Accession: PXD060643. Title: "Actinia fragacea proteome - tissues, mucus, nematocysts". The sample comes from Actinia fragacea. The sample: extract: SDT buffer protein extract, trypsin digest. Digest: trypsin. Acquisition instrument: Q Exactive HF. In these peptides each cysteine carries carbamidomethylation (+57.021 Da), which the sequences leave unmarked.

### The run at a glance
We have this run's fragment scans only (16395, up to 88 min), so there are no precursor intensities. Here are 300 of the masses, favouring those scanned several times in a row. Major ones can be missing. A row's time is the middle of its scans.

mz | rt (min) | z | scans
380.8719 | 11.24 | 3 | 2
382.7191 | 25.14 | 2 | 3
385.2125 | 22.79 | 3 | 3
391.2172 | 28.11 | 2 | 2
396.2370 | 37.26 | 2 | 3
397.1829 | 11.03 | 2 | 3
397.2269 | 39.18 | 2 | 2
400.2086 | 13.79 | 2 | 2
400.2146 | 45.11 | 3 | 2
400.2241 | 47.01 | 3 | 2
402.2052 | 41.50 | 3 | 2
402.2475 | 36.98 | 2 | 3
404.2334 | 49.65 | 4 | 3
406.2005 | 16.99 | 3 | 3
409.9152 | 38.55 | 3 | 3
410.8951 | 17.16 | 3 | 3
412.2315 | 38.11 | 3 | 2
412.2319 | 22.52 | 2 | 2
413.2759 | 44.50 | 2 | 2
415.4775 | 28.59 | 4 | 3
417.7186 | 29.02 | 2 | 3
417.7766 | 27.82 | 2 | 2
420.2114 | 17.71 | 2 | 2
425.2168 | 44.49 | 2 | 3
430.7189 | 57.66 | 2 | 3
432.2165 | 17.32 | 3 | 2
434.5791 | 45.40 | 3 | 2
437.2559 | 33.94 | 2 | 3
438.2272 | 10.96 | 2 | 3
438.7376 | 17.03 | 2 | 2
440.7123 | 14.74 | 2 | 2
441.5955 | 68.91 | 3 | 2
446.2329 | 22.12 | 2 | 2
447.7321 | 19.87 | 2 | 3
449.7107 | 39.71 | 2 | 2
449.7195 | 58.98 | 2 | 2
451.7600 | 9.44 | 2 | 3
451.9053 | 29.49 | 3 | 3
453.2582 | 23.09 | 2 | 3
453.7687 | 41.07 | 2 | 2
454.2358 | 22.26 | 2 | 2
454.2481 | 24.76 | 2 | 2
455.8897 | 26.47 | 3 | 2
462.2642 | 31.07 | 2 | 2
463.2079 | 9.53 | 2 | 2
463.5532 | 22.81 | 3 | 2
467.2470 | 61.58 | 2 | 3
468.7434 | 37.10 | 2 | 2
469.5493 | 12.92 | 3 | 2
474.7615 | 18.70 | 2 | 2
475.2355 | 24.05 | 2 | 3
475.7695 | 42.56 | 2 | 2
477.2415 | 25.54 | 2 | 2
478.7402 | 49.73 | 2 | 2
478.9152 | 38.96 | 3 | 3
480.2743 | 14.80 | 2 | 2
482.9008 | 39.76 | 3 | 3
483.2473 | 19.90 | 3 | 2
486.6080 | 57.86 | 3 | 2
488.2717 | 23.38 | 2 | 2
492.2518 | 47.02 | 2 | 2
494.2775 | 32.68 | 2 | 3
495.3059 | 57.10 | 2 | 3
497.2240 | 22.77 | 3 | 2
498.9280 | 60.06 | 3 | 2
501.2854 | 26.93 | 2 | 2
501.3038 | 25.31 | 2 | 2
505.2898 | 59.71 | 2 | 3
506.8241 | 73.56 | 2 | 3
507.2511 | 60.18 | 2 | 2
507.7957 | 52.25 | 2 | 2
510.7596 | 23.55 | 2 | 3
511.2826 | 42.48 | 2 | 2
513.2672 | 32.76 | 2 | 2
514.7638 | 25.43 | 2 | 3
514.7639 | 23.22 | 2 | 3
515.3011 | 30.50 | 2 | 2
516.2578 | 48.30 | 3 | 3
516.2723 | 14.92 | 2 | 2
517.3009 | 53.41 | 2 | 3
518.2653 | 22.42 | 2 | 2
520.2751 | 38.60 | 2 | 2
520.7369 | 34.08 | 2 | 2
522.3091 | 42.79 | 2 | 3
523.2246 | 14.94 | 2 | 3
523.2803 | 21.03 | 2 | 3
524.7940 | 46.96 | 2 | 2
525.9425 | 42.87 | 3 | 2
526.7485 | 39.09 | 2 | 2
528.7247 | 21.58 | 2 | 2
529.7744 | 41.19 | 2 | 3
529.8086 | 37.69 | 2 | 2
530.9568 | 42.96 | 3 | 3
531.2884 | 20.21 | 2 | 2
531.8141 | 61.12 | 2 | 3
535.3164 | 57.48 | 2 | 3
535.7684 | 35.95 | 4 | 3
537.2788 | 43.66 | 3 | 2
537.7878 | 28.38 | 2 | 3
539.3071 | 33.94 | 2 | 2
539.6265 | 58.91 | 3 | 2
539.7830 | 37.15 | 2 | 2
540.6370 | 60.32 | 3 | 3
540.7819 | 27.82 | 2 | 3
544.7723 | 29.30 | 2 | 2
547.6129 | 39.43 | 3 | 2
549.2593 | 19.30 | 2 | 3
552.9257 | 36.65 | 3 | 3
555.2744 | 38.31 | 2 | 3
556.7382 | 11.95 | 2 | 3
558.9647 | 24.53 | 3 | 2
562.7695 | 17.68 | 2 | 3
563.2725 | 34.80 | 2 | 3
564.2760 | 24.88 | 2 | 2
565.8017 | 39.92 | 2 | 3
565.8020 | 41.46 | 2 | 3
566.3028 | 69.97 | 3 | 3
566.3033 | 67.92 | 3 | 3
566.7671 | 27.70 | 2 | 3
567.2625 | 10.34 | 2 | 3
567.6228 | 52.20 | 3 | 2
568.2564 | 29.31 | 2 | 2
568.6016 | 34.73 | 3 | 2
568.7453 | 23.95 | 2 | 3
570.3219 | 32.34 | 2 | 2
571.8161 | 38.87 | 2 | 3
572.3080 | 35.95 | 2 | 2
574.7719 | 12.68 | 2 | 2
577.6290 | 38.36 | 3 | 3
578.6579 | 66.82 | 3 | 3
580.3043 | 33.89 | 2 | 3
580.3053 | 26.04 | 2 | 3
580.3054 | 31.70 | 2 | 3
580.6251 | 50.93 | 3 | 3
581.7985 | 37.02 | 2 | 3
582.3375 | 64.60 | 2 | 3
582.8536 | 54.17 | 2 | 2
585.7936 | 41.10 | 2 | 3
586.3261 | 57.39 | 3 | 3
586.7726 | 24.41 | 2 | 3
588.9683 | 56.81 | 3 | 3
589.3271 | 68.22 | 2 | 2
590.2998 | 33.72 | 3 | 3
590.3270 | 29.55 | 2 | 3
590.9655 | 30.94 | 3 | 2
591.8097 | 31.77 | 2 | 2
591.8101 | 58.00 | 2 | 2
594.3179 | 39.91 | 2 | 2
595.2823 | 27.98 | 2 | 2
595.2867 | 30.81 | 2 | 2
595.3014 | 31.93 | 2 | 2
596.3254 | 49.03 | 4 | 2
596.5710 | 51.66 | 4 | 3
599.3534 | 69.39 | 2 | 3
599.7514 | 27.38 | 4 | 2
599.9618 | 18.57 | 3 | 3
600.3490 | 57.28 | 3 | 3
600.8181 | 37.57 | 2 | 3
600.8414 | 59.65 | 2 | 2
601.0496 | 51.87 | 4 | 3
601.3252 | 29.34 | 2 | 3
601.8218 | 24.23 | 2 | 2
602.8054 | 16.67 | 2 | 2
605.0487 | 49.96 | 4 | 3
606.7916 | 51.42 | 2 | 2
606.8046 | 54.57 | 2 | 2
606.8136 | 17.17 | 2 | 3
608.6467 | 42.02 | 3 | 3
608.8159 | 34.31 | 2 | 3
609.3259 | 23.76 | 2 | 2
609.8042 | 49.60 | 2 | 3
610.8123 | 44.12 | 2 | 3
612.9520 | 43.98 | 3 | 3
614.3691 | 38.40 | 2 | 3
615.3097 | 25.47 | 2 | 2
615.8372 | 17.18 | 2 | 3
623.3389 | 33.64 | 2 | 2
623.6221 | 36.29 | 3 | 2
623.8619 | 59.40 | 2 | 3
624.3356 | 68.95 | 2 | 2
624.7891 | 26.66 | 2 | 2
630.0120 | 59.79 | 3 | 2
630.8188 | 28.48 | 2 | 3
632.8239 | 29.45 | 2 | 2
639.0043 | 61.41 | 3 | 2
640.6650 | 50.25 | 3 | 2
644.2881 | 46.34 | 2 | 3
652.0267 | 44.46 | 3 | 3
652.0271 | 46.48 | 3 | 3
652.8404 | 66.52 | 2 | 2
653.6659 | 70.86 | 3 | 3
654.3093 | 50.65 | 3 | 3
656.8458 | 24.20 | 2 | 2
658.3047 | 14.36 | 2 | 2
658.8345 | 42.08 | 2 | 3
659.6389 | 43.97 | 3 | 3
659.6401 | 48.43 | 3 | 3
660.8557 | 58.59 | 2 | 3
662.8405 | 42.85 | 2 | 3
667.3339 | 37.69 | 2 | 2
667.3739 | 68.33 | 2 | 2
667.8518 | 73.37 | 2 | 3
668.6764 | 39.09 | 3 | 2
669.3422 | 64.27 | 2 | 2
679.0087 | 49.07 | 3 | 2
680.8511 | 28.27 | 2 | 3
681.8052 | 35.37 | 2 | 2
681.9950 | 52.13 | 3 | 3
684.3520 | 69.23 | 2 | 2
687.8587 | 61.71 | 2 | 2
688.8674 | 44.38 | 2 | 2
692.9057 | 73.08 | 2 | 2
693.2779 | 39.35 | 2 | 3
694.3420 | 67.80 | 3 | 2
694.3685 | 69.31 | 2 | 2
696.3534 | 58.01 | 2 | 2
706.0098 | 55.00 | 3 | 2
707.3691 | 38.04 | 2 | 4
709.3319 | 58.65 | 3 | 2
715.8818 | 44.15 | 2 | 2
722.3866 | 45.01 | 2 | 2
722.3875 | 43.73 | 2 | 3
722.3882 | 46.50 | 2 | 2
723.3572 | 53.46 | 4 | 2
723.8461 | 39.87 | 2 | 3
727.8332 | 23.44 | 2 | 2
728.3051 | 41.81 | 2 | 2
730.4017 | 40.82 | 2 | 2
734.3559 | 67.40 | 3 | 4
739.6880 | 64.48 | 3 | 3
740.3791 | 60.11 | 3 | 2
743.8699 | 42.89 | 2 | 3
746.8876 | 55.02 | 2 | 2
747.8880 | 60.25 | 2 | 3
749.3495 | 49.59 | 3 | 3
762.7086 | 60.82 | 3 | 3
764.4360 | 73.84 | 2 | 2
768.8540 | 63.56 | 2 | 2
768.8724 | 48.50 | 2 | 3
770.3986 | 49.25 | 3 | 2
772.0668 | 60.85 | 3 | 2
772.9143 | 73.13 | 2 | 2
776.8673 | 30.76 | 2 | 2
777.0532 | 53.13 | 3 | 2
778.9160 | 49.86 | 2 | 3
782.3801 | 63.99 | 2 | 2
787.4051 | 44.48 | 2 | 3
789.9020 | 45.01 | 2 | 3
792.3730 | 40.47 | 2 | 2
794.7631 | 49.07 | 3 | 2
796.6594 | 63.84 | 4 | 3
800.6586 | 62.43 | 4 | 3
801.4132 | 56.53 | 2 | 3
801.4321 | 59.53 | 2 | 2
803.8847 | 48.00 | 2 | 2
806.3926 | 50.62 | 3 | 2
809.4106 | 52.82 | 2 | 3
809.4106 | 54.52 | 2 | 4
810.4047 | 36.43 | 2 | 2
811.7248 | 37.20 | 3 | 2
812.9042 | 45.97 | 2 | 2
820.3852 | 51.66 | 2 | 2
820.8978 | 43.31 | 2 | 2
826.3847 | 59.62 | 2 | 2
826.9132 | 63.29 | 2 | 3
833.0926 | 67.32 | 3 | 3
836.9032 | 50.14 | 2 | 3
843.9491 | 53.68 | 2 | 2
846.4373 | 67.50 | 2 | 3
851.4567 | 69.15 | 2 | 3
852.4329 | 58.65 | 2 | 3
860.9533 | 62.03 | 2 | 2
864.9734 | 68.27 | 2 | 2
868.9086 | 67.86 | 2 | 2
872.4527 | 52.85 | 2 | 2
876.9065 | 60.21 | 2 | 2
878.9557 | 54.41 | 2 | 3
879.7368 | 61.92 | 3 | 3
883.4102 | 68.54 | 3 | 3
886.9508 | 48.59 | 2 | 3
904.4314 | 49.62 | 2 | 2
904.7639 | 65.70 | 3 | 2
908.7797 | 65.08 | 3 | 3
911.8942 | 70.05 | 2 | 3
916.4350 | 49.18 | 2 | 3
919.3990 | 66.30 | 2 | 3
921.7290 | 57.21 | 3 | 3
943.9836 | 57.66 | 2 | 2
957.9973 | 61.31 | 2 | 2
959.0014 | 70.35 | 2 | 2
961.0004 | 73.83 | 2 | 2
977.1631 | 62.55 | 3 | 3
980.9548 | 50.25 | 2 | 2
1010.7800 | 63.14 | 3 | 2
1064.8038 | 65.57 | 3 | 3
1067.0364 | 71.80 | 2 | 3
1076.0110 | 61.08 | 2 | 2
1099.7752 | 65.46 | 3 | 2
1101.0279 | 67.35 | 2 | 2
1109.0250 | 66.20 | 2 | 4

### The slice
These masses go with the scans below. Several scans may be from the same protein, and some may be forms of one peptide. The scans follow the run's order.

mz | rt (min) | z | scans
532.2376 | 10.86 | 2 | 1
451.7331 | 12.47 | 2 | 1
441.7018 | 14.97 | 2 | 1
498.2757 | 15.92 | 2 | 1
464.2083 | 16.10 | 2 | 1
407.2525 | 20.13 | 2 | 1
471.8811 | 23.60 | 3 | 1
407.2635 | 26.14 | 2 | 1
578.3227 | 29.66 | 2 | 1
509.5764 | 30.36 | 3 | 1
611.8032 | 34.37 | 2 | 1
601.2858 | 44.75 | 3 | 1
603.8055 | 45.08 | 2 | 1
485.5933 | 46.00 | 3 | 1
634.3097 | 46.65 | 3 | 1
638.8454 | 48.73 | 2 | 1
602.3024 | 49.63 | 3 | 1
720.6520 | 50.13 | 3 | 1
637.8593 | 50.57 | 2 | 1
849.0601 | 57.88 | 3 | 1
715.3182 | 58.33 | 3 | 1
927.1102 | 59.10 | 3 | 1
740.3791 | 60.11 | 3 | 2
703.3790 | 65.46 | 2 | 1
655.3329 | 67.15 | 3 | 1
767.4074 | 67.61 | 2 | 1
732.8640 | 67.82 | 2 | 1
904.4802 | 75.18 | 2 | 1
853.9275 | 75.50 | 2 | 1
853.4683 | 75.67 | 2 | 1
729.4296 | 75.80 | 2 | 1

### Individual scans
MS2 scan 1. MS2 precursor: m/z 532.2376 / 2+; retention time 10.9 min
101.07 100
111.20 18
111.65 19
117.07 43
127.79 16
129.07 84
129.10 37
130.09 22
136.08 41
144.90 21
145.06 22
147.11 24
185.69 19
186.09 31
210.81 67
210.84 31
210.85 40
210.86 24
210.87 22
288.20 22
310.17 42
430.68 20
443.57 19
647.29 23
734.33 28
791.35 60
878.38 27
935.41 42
First choice: unidentified

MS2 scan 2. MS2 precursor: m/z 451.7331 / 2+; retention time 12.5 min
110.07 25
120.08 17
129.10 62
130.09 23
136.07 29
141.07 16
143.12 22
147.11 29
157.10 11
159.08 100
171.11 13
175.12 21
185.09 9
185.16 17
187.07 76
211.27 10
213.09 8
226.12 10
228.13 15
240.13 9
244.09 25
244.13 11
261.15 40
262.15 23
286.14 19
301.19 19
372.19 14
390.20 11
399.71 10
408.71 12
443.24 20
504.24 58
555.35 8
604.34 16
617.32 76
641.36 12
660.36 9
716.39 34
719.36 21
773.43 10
First choice: DAVINENK, probability 0.99
Assignments: 159.08 = a2, 617.32 = y5, 187.07 = b2, 129.10 = y1-H2O, 504.24 = y4, 261.15 = y2, 716.39 = y6, 147.11 = y1, 244.09 = int NE, 130.09 = y1-NH3, 143.12 = int AV-CO, 286.14 = b3, 228.13 = int IN, 372.19 = y3-H2O, 171.11 = int AV, 390.20 = y3, 244.13 = y2-NH3

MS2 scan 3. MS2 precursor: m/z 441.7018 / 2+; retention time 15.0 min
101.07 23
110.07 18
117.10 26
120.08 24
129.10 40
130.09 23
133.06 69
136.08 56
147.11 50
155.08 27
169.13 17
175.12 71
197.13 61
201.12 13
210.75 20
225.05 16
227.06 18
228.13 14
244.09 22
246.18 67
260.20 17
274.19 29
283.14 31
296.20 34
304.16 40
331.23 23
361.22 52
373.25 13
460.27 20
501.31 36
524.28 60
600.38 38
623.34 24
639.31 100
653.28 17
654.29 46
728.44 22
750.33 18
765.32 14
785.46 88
First choice: DQDYSVR, probability 0.98
Assignments: 639.31 = y5, 175.12 = y1, 524.28 = y4, 136.08 = Y immonium, 361.22 = y3, 274.19 = y2, 101.07 = Q immonium, 244.09 = b2, 227.06 = b2-NH3, 750.33 = y6-NH3

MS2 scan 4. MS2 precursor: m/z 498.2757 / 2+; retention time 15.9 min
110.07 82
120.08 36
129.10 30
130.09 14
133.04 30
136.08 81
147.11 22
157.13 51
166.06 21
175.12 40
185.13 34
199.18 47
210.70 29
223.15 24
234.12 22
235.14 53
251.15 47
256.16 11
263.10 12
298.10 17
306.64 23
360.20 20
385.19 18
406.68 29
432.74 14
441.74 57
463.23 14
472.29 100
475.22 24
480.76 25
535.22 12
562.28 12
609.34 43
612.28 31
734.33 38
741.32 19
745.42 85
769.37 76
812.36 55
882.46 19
First choice: ILCHPLSR, probability 0.90 / ILCHPISR, probability 0.05
Leucine and isoleucine cannot be told apart here.
Assignments (best match): 472.29 = y4, 110.07 = H immonium, 769.37 = y6, 199.18 = a2, 609.34 = y5, 175.12 = y1, 133.04 = C(cam) immonium, 882.46 = y7, 385.19 = y6++

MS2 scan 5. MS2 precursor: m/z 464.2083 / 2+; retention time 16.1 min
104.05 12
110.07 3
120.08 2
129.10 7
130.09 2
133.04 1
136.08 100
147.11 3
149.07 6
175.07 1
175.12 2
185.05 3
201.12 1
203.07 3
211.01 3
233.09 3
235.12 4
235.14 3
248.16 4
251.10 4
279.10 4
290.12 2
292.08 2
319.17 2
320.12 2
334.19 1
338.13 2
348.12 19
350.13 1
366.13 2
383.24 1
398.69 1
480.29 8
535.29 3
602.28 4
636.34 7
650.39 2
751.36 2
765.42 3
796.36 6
First choice: MCTGMVTK, probability 0.99
Assignments: 104.05 = M immonium, 636.34 = y6, 129.10 = y1-H2O, 796.36 = y7, 248.16 = y2, 535.29 = y5, 147.11 = y1, 130.09 = y1-NH3, 292.08 = b2, 133.04 = C(cam) immonium, 398.69 = y7++
Another precursor seems to contribute: YDAVPHVK, charge 2, m/z 464.75; its peaks: 279.10 = b2, 350.13 = b3, 383.24 = y3, 480.29 = y4, 650.39 = y6, 765.42 = y7

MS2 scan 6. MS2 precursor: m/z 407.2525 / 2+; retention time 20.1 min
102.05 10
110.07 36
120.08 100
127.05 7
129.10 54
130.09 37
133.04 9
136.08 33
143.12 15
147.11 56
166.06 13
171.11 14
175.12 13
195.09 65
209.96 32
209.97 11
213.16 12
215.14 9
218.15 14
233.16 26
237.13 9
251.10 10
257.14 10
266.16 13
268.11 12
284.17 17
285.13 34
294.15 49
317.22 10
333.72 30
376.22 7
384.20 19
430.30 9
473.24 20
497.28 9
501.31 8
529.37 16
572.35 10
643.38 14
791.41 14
First choice: FHVLVAK, probability 0.99
Assignments: 120.08 = F immonium, 147.11 = y1, 129.10 = y1-H2O, 130.09 = y1-NH3, 110.07 = H immonium, 285.13 = b2, 333.72 = y6++, 384.20 = b3, 529.37 = y5, 143.12 = int VA-CO, 171.11 = int VA, 218.15 = y2, 213.16 = int VL, 257.14 = a2, 317.22 = y3, 237.13 = int HV, 430.30 = y4, 497.28 = b4

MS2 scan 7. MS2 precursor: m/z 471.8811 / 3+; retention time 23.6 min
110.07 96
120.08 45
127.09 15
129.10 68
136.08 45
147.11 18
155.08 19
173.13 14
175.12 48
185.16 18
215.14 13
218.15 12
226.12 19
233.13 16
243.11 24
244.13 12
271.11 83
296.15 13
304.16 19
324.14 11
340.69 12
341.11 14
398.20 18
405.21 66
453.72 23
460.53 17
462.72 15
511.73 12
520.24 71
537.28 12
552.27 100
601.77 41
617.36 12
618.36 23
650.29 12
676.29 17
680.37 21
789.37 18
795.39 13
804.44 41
First choice: NPYDEDKFTER, probability 0.99
Assignments: 552.27 = y4, 520.24 = y8++, 405.21 = y3, 175.12 = y1, 136.08 = Y immonium, 120.08 = F immonium, 601.77 = y9++, 453.72 = y7-H2O++, 680.37 = y5, 304.16 = y2, 398.20 = y6++, 462.72 = y7++, 795.39 = y6, 650.29 = y10++, 244.13 = int DK, 340.69 = y5++, 511.73 = y8-NH3++

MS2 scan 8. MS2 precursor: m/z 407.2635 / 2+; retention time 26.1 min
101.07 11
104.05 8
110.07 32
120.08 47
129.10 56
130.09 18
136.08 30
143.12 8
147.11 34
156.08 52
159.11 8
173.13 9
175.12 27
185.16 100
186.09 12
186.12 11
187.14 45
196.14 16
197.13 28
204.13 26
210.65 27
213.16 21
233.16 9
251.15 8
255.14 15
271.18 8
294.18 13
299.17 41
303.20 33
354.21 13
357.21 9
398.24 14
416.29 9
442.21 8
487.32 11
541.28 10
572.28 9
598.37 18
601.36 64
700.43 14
First choice: LVNALVGK, probability 0.99
Assignments: 185.16 = a2, 601.36 = y6, 129.10 = y1-H2O, 299.17 = int NAL, 147.11 = y1, 303.20 = y3, 204.13 = y2, 213.16 = b2, 130.09 = y1-NH3, 700.43 = y7, 398.24 = b4, 487.32 = y5, 186.12 = y2-H2O, 416.29 = y4

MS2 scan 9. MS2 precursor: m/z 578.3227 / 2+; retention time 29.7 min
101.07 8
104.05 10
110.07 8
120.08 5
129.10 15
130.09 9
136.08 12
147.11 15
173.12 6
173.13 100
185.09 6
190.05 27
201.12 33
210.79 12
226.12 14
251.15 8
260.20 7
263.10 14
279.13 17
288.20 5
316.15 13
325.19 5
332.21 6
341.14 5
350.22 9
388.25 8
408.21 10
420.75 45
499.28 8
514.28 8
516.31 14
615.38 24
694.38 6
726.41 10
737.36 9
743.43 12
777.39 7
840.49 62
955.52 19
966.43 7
First choice: SLDPQVQQLK, probability 0.99
Assignments: 173.13 = a2, 840.49 = y7, 420.75 = y7++, 201.12 = b2, 615.38 = y5, 955.52 = y8, 129.10 = y1-H2O, 147.11 = y1, 516.31 = y4, 226.12 = int PQ, 316.15 = b3, 743.43 = y6, 726.41 = y6-NH3, 130.09 = y1-NH3, 388.25 = y3, 499.28 = y4-NH3, 101.07 = Q immonium, 260.20 = y2, 694.38 = int PQVQQL, 325.19 = int PQV, 341.14 = int DPQ

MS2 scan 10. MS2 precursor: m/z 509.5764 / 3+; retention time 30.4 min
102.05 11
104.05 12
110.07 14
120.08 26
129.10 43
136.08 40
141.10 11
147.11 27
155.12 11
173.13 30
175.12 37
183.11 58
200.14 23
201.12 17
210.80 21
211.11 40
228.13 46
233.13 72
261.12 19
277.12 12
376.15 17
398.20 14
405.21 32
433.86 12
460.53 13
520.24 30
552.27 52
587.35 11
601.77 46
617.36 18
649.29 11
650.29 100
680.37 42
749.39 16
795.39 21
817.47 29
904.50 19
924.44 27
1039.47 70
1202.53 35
Relative to scan 7, this peptide measures about 113.09 Da heavier. Shared peaks include scan 7's y3, y4, y5, y6, y6++, y8++, y9++ and y10++.
First choice: LNPYDEDKFTER, probability 0.99
Assignments: 650.29 = y10++, 233.13 = int PY-CO, 1039.47 = y8, 552.27 = y4, 228.13 = b2, 601.77 = y9++, 680.37 = y5, 211.11 = b2-NH3, 136.08 = Y immonium, 175.12 = y1, 1202.53 = y9, 405.21 = y3, 520.24 = y8++, 924.44 = y7, 120.08 = F immonium, 200.14 = a2, 795.39 = y6, 261.12 = int PY, 376.15 = int PYD, 398.20 = y6++, 433.86 = y10+++, 102.05 = E immonium

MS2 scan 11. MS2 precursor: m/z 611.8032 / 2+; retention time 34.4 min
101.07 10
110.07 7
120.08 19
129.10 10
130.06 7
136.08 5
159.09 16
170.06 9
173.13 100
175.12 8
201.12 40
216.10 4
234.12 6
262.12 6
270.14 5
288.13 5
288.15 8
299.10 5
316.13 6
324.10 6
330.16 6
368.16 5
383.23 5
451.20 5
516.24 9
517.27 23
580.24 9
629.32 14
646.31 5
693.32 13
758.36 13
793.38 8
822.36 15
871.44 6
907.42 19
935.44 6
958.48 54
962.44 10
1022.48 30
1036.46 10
First choice: TVSLEIEEM[Oxidation]R, probability 0.99
Assignments: 173.13 = a2, 958.48 = y8-CH4SO, 201.12 = b2, 1022.48 = y8, 822.36 = y6, 629.32 = y5-CH4SO, 693.32 = y5, 758.36 = y6-CH4SO, 580.24 = y4, 516.24 = y4-CH4SO, 288.15 = b3, 175.12 = y1, 935.44 = y7, 330.16 = int SLE, 871.44 = y7-CH4SO, 383.23 = b4-H2O, 270.14 = b3-H2O, 451.20 = y3

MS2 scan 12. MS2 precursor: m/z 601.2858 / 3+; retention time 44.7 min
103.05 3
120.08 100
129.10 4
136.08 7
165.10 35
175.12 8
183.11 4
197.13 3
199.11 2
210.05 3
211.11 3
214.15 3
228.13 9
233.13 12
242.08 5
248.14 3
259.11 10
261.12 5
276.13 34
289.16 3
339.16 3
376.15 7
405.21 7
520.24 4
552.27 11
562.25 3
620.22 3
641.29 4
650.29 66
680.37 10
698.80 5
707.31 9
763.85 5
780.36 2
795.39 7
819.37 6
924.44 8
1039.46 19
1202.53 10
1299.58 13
Relative to scan 10, this peptide measures about 275.13 Da heavier. The peaks in common include that scan's y4, y5, y6, y7, y8, y8++, y9 and y10++.
First choice: FQLNPYDEDKFTER, probability 0.99
Assignments: 120.08 = F immonium, 650.29 = y10++, 276.13 = b2, 1039.46 = y8, 1299.58 = y10, 233.13 = int PY-CO, 552.27 = y4, 259.11 = b2-NH3, 680.37 = y5, 1202.53 = y9, 707.31 = y11++, 228.13 = int LN, 924.44 = y7, 175.12 = y1, 136.08 = Y immonium, 376.15 = int PYD, 405.21 = y3, 795.39 = y6, 819.37 = y13-NH3++, 698.80 = y11-NH3++, 261.12 = int PY, 763.85 = y12++, 641.29 = y10-H2O++, 520.24 = y8++, 620.22 = int PYDED, 248.14 = a2

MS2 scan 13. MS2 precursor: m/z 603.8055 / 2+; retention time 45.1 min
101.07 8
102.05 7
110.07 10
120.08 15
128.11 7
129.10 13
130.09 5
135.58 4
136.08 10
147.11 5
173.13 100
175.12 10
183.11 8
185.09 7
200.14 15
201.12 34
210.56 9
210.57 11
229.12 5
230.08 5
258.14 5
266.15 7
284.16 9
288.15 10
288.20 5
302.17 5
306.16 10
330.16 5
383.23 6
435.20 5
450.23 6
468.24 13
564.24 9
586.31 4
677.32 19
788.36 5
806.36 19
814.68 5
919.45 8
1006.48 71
Relative to scan 11, this peptide measures about 16.00 Da lighter. Recurring here: that scan's b2, b3 and y1. Shifted by that mass: scan 11's y3 to 435.20, y4 to 564.24, y5 to 677.32, y6 to 806.36, y7 to 919.45.
First choice: TVSLEIEEMR, probability 0.99
Assignments: 173.13 = a2, 1006.48 = y8, 201.12 = b2, 677.32 = y5, 806.36 = y6, 175.12 = y1, 306.16 = y2, 288.15 = b3, 564.24 = y4, 919.45 = y7, 183.11 = b2-H2O, 102.05 = E immonium, 383.23 = b4-H2O, 435.20 = y3, 788.36 = y6-H2O, 330.16 = y5-H2O++

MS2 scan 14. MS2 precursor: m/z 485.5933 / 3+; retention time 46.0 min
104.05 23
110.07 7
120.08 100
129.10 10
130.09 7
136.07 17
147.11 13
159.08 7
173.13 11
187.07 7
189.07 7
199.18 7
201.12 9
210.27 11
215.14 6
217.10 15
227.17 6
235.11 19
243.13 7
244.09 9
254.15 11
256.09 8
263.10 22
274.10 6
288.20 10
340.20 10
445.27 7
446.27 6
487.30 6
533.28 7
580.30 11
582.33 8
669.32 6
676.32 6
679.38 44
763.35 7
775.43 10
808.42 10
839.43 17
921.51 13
First choice: FDASLLEPHANLK, probability 0.99
Assignments: 120.08 = F immonium, 679.38 = y6, 263.10 = b2, 235.11 = a2, 147.11 = y1, 921.51 = y8, 173.13 = int SL-CO, 129.10 = y1-H2O, 808.42 = y7, 340.20 = y6++, 201.12 = int SL, 256.09 = int DAS-H2O, 582.33 = y5, 130.09 = y1-NH3, 243.13 = int LE, 199.18 = int LL-CO, 159.08 = int AS, 110.07 = H immonium, 445.27 = y4, 187.07 = int DA, 533.28 = int PHANL, 215.14 = int LE-CO, 227.17 = int LL, 274.10 = int DAS

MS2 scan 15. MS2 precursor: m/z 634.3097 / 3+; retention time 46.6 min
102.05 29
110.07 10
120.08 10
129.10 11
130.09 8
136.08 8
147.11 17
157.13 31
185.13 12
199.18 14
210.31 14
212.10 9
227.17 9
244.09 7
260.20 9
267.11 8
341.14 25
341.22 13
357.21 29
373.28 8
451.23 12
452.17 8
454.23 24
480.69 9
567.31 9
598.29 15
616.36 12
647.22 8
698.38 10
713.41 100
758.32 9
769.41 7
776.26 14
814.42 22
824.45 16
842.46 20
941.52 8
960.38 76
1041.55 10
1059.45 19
First choice: AIEHFCSDVEPNELLK, probability 0.99
Assignments: 713.41 = y6, 960.38 = b8, 157.13 = a2, 357.21 = y6++, 102.05 = E immonium, 341.14 = int EPN, 454.23 = int PNEL, 842.46 = y7, 1059.45 = b9, 147.11 = y1, 824.45 = y7-H2O, 598.29 = b5, 199.18 = int LL-CO, 616.36 = y5, 185.13 = b2, 451.23 = b4, 129.10 = y1-H2O, 110.07 = H immonium, 120.08 = F immonium, 260.20 = y2, 480.69 = b8++, 212.10 = int PN, 567.31 = int PNELL, 227.17 = int LL, 758.32 = b6, 941.52 = y8, 267.11 = int EH, 130.09 = y1-NH3, 373.28 = y3, 244.09 = int NE

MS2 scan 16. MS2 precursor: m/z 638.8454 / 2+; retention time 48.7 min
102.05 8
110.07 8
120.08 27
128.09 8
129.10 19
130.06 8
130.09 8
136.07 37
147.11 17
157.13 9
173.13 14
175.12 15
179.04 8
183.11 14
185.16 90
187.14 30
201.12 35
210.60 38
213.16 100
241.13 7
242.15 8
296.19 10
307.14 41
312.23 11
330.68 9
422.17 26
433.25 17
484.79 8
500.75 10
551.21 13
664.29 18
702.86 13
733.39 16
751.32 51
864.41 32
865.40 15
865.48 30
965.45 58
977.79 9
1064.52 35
First choice: VLVTISLEDCK, probability 0.99
Assignments: 213.16 = b2, 185.16 = a2, 965.45 = y8, 751.32 = y6, 307.14 = y2, 1064.52 = y9, 201.12 = int VT, 864.41 = y7, 422.17 = y3, 129.10 = y1-H2O, 664.29 = y5, 147.11 = y1, 183.11 = int VT-H2O, 173.13 = int VT-CO, 551.21 = y4, 312.23 = b3, 130.09 = y1-NH3, 102.05 = E immonium

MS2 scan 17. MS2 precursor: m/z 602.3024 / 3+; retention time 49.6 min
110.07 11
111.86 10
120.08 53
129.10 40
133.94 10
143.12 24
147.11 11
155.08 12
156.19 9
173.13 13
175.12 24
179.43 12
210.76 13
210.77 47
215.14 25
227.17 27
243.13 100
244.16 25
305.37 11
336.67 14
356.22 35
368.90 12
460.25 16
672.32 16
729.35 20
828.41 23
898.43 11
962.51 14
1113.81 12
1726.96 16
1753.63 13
First choice: none found

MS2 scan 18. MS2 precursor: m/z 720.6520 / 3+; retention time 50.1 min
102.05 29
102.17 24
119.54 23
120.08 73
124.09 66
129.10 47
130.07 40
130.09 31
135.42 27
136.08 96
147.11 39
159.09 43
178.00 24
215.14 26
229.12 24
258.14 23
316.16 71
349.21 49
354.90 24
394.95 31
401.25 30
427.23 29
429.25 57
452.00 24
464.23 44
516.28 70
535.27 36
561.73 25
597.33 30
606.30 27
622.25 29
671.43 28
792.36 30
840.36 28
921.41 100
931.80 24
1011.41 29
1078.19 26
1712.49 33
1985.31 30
First choice: TPM[Oxidation]EFFAGNEVEADAADTTK, probability 0.99
Assignments: 921.41 = y9, 120.08 = F immonium, 349.21 = y3, 129.10 = y1-H2O, 464.23 = y4, 147.11 = y1, 535.27 = y5, 130.09 = y1-NH3, 792.36 = y8, 102.05 = E immonium, 1011.41 = b9, 622.25 = b5, 840.36 = b7, 606.30 = y6

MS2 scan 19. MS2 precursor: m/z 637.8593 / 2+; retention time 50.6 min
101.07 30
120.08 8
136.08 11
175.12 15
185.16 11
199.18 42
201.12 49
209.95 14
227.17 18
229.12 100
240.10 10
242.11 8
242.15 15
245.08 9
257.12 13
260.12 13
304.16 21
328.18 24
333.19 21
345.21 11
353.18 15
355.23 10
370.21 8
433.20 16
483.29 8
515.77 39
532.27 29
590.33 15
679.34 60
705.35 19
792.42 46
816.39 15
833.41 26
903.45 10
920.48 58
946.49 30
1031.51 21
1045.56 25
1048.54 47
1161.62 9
First choice: ILQQLFVEER, probability 0.99
Assignments: 229.12 = int VE, 679.34 = y5, 920.48 = y7, 201.12 = int VE-CO, 1048.54 = y8, 792.42 = y6, 199.18 = a2, 515.77 = y8-H2O++, 101.07 = Q immonium, 532.27 = y4, 304.16 = y2, 1031.51 = y8-NH3, 227.17 = b2, 433.20 = y3, 175.12 = y1, 242.15 = int LQ, 257.12 = int QQ, 355.23 = b3, 903.45 = y7-NH3, 1161.62 = y9, 370.21 = int LQQ, 120.08 = F immonium, 483.29 = b4

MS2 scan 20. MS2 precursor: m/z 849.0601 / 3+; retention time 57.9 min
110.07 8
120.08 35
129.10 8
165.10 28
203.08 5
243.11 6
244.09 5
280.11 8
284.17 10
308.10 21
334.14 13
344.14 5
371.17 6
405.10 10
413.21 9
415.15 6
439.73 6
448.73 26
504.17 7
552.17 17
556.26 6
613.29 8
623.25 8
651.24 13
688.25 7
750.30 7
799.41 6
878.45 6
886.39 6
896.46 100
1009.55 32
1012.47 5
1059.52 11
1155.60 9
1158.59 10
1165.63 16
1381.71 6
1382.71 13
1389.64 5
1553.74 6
First choice: no reliable match

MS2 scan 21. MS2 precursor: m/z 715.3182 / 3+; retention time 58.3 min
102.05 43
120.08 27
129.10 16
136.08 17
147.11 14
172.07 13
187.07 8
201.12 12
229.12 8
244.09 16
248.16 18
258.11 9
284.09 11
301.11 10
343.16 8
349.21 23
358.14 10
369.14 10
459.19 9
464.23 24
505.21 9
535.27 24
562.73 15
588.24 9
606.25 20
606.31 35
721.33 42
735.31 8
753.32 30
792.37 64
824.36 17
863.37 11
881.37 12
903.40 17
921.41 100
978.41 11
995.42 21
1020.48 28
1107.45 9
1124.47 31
Against scan 18, this peptide measures about 16.00 Da lighter. Recurring here: scan 18's y1, y3, y4, y5, y6, y8 and y9. Moved by the same mass: scan 18's b5 to 606.25, b7 to 824.36, b9 to 995.42.
First choice: TPMEFFAGNEVEADAADTTK, probability 0.98
Assignments: 921.41 = y9, 792.37 = y8, 102.05 = E immonium, 721.33 = y7, 606.31 = y6, 1124.47 = b10, 753.32 = b6, 1020.48 = y10, 120.08 = F immonium, 464.23 = y4, 535.27 = y5, 349.21 = y3, 995.42 = b9, 606.25 = b5, 248.16 = y2, 903.40 = y9-H2O, 824.36 = b7, 244.09 = int NE, 129.10 = y1-H2O, 147.11 = y1, 172.07 = int GN, 881.37 = b8, 201.12 = int EV-CO, 863.37 = b8-H2O, 358.14 = int PME, 301.11 = int GNE, 1107.45 = b10-NH3, 588.24 = b5-H2O, 258.11 = int ADA, 459.19 = b4, 505.21 = int PMEF, 229.12 = int EV, 735.31 = b6-H2O, 187.07 = int AD, 343.16 = int NEV

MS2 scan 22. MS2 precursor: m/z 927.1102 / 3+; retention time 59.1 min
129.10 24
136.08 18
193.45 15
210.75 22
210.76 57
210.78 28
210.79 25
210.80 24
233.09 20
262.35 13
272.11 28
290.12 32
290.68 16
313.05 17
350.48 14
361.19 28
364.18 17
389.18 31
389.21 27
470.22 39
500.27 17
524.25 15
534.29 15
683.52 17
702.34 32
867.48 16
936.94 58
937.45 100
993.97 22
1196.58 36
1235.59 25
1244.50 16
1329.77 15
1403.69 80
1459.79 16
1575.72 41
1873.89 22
First choice: MTGVYLQNPSLGDPASMEEELKGNAK, probability 0.90
Assignments: 937.45 = y18++ isotope, 1403.69 = y13, 936.94 = y18++, 1575.72 = y15, 470.22 = int PSLGD, 702.34 = y13++, 290.12 = b3, 389.18 = b4, 272.11 = b3-H2O, 361.19 = a4, 389.21 = y4, 1235.59 = y11, 129.10 = y1-H2O, 993.97 = y19++, 233.09 = b2, 136.08 = Y immonium, 500.27 = int EELK

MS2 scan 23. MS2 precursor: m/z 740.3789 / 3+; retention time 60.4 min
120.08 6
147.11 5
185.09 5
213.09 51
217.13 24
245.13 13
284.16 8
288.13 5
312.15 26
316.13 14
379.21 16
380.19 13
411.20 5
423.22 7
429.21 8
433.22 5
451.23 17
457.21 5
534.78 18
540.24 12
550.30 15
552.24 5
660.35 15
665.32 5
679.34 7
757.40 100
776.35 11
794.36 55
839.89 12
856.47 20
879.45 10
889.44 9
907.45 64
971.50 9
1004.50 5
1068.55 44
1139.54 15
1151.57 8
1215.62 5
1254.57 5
First choice: ELHAVEDIPFPDVPPEVTSK, probability 0.99
Assignments: 757.40 = y7, 907.45 = b8, 794.36 = b7, 213.09 = int PD, 1068.55 = y10, 312.15 = int PDV, 217.13 = int PF-CO, 856.47 = y8, 534.78 = y10++, 451.23 = b4, 379.21 = y7++, 550.30 = b5, 660.35 = y6, 245.13 = int PF, 380.19 = b3, 776.35 = b7-H2O, 879.45 = a8, 971.50 = y9, 889.44 = b8-H2O, 1151.57 = b10, 423.22 = int VPPE, 679.34 = b6, 120.08 = F immonium, 185.09 = int PD-CO, 457.21 = int PFPD, 147.11 = y1, 433.22 = b4-H2O, 1215.62 = y11, 1004.50 = b9

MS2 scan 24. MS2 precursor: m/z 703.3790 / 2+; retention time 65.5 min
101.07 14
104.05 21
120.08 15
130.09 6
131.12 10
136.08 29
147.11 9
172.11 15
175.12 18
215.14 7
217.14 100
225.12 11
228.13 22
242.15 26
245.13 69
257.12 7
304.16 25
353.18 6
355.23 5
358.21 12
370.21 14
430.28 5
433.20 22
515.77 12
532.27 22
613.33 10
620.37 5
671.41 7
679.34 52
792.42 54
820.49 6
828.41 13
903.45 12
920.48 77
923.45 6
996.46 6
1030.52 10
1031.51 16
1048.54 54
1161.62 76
Relative to scan 19, the neutral mass is about 131.04 Da heavier. Recurring here: scan 19's y2, y3, y4, y5, y6, y7, y8 and y9. Moved by the same mass: that scan's b2 to 358.21 (b3 here).
First choice: MILQQLFVEER, probability 0.99
Assignments: 217.14 = a2, 920.48 = y7, 1161.62 = y9, 245.13 = b2, 1048.54 = y8, 792.42 = y6, 679.34 = y5, 242.15 = int LQ, 304.16 = y2, 433.20 = y3, 532.27 = y4, 104.05 = M immonium, 175.12 = y1, 1031.51 = y8-NH3, 120.08 = F immonium, 370.21 = int LQQ, 101.07 = Q immonium, 358.21 = b3, 515.77 = y8-H2O++, 903.45 = y7-NH3, 1030.52 = y8-H2O, 257.12 = int QQ, 355.23 = int ILQ

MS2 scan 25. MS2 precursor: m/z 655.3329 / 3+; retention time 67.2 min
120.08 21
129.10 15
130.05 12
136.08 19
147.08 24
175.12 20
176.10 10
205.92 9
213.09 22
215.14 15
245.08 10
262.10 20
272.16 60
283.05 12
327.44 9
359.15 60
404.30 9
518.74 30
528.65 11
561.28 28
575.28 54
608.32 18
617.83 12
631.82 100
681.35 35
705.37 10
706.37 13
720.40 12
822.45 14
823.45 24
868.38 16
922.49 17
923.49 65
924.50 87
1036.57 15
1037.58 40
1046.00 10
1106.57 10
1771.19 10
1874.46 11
First choice: RCWDLHPAILVIMPDQ, probability 0.99
Assignments: 631.82 = b10++, 359.15 = y3, 575.28 = b9++, 681.35 = b11++, 518.74 = b8++, 147.08 = y1, 262.10 = y2, 868.38 = b6, 130.05 = y1-NH3, 245.08 = y2-NH3

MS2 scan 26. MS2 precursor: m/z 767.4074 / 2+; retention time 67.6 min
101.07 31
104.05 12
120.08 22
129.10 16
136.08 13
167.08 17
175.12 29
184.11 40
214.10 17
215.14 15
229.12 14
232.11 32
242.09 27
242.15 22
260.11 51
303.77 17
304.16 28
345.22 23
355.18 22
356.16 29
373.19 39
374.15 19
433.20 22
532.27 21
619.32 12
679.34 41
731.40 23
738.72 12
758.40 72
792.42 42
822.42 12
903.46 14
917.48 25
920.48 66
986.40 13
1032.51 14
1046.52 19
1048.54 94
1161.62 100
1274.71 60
Compared with scan 24, the neutral mass is about 128.06 Da heavier. Shared peaks include that scan's y2, y3, y4, y5, y6, y7, y8 and y9. Moved by the same mass: scan 24's b2 to 373.19 (b3 here).
First choice: QMILQQLFVEER, probability 0.99
Assignments: 1161.62 = y9, 1048.54 = y8, 758.40 = precursor-H2O++, 920.48 = y7, 1274.71 = y10, 260.11 = b2, 792.42 = y6, 679.34 = y5, 373.19 = b3, 232.11 = a2, 101.07 = a1, 175.12 = y1, 356.16 = b3-NH3, 304.16 = y2, 242.09 = b2-H2O, 355.18 = b3-H2O, 120.08 = F immonium, 242.15 = int LQ, 433.20 = y3, 532.27 = y4, 903.46 = y7-NH3, 229.12 = int VE, 104.05 = M immonium

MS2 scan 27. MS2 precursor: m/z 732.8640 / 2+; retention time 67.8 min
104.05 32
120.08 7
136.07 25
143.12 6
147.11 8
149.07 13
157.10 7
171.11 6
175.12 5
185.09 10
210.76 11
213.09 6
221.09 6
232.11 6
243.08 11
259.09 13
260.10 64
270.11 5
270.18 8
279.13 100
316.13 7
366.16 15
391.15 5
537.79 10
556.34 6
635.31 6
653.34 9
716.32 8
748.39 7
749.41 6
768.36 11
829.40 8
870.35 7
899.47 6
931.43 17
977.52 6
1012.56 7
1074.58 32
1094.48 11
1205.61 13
First choice: MQMPDIDFQLVK, probability 0.85
Assignments: 260.10 = b2, 104.05 = M immonium, 1074.58 = y9, 1205.61 = y10, 243.08 = b2-NH3, 537.79 = y9++, 147.11 = y1, 716.32 = int PDIDFQ, 120.08 = F immonium, 232.11 = a2, 749.41 = y6, 977.52 = y8, 391.15 = b3

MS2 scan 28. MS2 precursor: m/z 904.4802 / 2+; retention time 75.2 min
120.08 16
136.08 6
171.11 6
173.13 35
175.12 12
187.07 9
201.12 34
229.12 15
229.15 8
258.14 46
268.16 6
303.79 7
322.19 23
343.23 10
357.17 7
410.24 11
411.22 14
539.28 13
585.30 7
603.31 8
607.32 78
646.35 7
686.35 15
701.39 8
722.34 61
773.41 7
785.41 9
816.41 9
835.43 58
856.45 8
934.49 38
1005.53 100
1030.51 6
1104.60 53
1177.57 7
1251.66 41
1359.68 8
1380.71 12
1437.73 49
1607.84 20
First choice: TVGLGEFVAVLN[Deamidated]GVEFR, probability 0.99
Assignments: 1005.53 = y9, 607.32 = y5, 722.34 = y6, 835.43 = y7, 1104.60 = y10, 1437.73 = y13, 258.14 = b3, 1251.66 = y11, 934.49 = y8, 173.13 = a2, 201.12 = b2, 322.19 = y2, 1607.84 = y15, 120.08 = F immonium, 686.35 = b7-H2O, 229.12 = int LN[Deamidated], 539.28 = b6-H2O, 1380.71 = y12, 175.12 = y1, 410.24 = b5-H2O, 187.07 = int GE, 785.41 = b8-H2O, 856.45 = b9-H2O, 357.17 = int GLGE, 171.11 = int GL

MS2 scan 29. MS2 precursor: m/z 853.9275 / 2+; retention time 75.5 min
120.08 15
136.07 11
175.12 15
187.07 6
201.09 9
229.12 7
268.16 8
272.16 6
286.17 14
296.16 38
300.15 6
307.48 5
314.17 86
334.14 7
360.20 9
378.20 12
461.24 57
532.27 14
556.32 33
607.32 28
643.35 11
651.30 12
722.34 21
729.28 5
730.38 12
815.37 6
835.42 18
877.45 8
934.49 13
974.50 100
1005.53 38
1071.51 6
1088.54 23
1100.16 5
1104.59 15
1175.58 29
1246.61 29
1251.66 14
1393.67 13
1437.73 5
First choice: [Acetyl]-ASLFASNPFSSPVGQR, probability 0.99
Assignments: 974.50 = y9, 314.17 = b3, 461.24 = b4, 296.16 = b3-H2O, 556.32 = y5, 1175.58 = y11, 1246.61 = y12, 1088.54 = y10, 175.12 = y1, 120.08 = F immonium, 286.17 = a3, 532.27 = b5, 1393.67 = y13, 730.38 = y7, 643.35 = y6, 360.20 = y3, 201.09 = b2, 877.45 = y8, 1071.51 = y10-NH3

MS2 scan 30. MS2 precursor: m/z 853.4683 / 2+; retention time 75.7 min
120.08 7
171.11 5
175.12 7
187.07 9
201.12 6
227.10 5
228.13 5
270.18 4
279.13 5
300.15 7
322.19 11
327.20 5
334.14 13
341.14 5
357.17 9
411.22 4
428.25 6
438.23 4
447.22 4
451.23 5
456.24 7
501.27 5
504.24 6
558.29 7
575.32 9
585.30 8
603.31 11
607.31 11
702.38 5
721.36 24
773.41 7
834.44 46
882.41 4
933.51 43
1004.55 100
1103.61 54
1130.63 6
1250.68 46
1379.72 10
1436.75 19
Against scan 28, this peptide measures about 102.02 Da lighter. The peaks in common include scan 28's y1, y2 and y5.
First choice: VGLGEFVAVLNGVEFR, probability 0.99
Assignments: 1004.55 = y9, 1103.61 = y10, 834.44 = y7, 1250.68 = y11, 933.51 = y8, 721.36 = y6, 1436.75 = y13, 334.14 = int GEF, 322.19 = y2, 603.31 = b6, 607.31 = y5, 1379.72 = y12, 357.17 = int GLGE, 575.32 = a6, 187.07 = int GE, 585.30 = b6-H2O, 300.15 = int LGE, 120.08 = F immonium, 175.12 = y1, 456.24 = b5, 773.41 = b8, 428.25 = a5, 451.23 = y3, 228.13 = int LN, 171.11 = int GL, 702.38 = b7, 327.20 = b4, 438.23 = b5-H2O, 447.22 = int LGEF, 270.18 = b3

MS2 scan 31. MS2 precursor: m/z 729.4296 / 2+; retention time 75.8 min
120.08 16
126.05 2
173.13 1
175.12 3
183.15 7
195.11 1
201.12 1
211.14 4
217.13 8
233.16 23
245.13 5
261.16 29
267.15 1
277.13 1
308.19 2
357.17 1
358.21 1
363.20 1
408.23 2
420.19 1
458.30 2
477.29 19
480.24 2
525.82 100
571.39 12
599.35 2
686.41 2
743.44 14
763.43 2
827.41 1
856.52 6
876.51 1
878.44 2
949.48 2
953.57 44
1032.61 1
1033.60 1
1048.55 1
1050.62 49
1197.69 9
First choice: IFFPPIGDLGILR, probability 0.99
Assignments: 525.82 = y10++, 1050.62 = y10, 953.57 = y9, 261.16 = b2, 233.16 = a2, 477.29 = y9++, 120.08 = F immonium, 743.44 = y7, 571.39 = y5, 1197.69 = y11, 217.13 = int FP-CO, 183.15 = int PI-CO, 856.52 = y8, 245.13 = int FP, 211.14 = int PI, 175.12 = y1, 480.24 = int PPIGD, 686.41 = y6, 408.23 = b3, 308.19 = int PPI, 458.30 = y4, 599.35 = y11++, 1033.60 = y10-NH3, 195.11 = int PP, 1032.61 = y10-H2O
Another precursor seems to contribute: IENIEEVPLVVADSIESVTK, charge 3, m/z 728.73; its peaks: 357.17 = b3, 827.41 = b7, 878.44 = y8, 949.48 = y9, 1048.55 = y10

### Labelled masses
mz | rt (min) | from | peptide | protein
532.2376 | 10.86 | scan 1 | unlabelled | -
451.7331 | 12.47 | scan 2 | DAVINENK | Golgi apparatus protein 1-like isoform X1 (A0A6P8HIS0)
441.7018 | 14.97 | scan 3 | DQDYSVR | Uncharacterized protein LOC116306312 (A0A6P8J3P4)
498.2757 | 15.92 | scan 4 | ILCHPLSR | Uncharacterized protein LOC116306312 (A0A6P8J3P4)
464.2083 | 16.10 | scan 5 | MCTGMVTK | Golgi apparatus protein 1-like isoform X1 (A0A6P8HIS0)
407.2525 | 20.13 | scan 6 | FHVLVAK | TOM1-like protein 2 isoform X1 (A0A6P8IXP1)
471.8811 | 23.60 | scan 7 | NPYDEDKFTER | Uncharacterized protein LOC116306312 (A0A6P8J3P4)
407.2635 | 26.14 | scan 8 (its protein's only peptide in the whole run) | LVNALVGK | Uncharacterized protein LOC116305547 (A0A6P8IZI3) (rests on one peptide)
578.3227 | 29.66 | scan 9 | SLDPQVQQLK | Cdc42-interacting protein 4 homolog (A0A6P8IB18)
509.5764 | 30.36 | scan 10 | LNPYDEDKFTER | Uncharacterized protein LOC116306312 (A0A6P8J3P4)
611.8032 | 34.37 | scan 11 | TVSLEIEEM[Oxidation]R | Uncharacterized protein LOC116306312 (A0A6P8J3P4)
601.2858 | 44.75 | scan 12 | FQLNPYDEDKFTER | Uncharacterized protein LOC116306312 (A0A6P8J3P4)
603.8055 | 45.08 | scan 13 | TVSLEIEEMR | Uncharacterized protein LOC116306312 (A0A6P8J3P4)
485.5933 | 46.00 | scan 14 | FDASLLEPHANLK | glutathione transferase (A0A6P8J063)
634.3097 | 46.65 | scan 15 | AIEHFCSDVEPNELLK | Golgi apparatus protein 1-like isoform X1 (A0A6P8HIS0)
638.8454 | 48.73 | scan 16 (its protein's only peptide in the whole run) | VLVTISLEDCK | Prostaglandin E synthase 3-like (A0A6P8IA38) (rests on one peptide)
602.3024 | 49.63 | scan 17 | unlabelled | -
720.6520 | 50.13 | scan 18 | TPM[Oxidation]EFFAGNEVEADAADTTK | Uncharacterized protein LOC116306312 (A0A6P8J3P4)
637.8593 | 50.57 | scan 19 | ILQQLFVEER | Uncharacterized protein LOC116306312 (A0A6P8J3P4)
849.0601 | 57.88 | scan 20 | unlabelled | -
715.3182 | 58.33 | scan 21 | TPMEFFAGNEVEADAADTTK | Uncharacterized protein LOC116306312 (A0A6P8J3P4)
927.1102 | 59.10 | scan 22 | MTGVYLQNPSLGDPASMEEELKGNAK | Cdc42-interacting protein 4 homolog (A0A6P8IB18)
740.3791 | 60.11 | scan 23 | ELHAVEDIPFPDVPPEVTSK | Uncharacterized protein LOC116306312 (A0A6P8J3P4)
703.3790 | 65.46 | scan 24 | MILQQLFVEER | Uncharacterized protein LOC116306312 (A0A6P8J3P4)
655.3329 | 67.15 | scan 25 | RCWDLHPAILVIMPDQ | Uncharacterized protein LOC116306312 (A0A6P8J3P4)
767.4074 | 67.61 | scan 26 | QMILQQLFVEER | Uncharacterized protein LOC116306312 (A0A6P8J3P4)
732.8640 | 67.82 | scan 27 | MQMPDIDFQLVK | Golgi apparatus protein 1-like isoform X1 (A0A6P8HIS0)
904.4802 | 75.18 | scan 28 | TVGLGEFVAVLN[Deamidated]GVEFR | Uncharacterized protein LOC116306312 (A0A6P8J3P4)
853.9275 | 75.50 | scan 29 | [Acetyl]-ASLFASNPFSSPVGQR | TOM1-like protein 2 isoform X1 (A0A6P8IXP1)
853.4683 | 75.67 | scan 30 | VGLGEFVAVLNGVEFR | Uncharacterized protein LOC116306312 (A0A6P8J3P4)
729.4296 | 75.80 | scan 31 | IFFPPIGDLGILR | Uncharacterized protein LOC116306312 (A0A6P8J3P4)

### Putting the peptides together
- Scans 2, 5, 15 and 27: 4 peptides of Golgi apparatus protein 1-like isoform X1 (LOC116292546, A0A6P8HIS0, Actinia tenebrosa). These scans cover residues 671-678, 761-768, 845-856 and 861-876 of its 1141 residues.
- Scans 3, 4, 7, 10, 11, 12, 13, 18, 19, 21, 23, 24, 25, 26, 28, 30 and 31: 15 peptides of Uncharacterized protein LOC116306312 (LOC116306312, A0A6P8J3P4, Actinia tenebrosa). These scans cover residues 60-71, 116-132, 149-168, 170-179, 187-193, 281-288, 322-335, 509-528, 550-562 and 690-705 of its 705 residues.
- Scans 6 and 29: 2 peptides of TOM1-like protein 2 isoform X1 (LOC116306054, A0A6P8IXP1, Actinia tenebrosa). These scans cover residues 2-17 and 86-92 of its 553 residues.
- Scans 9 and 22: 2 peptides of Cdc42-interacting protein 4 homolog (LOC116298273, A0A6P8IB18, Actinia tenebrosa). These scans cover residues 342-351 and 360-385 of its 514 residues.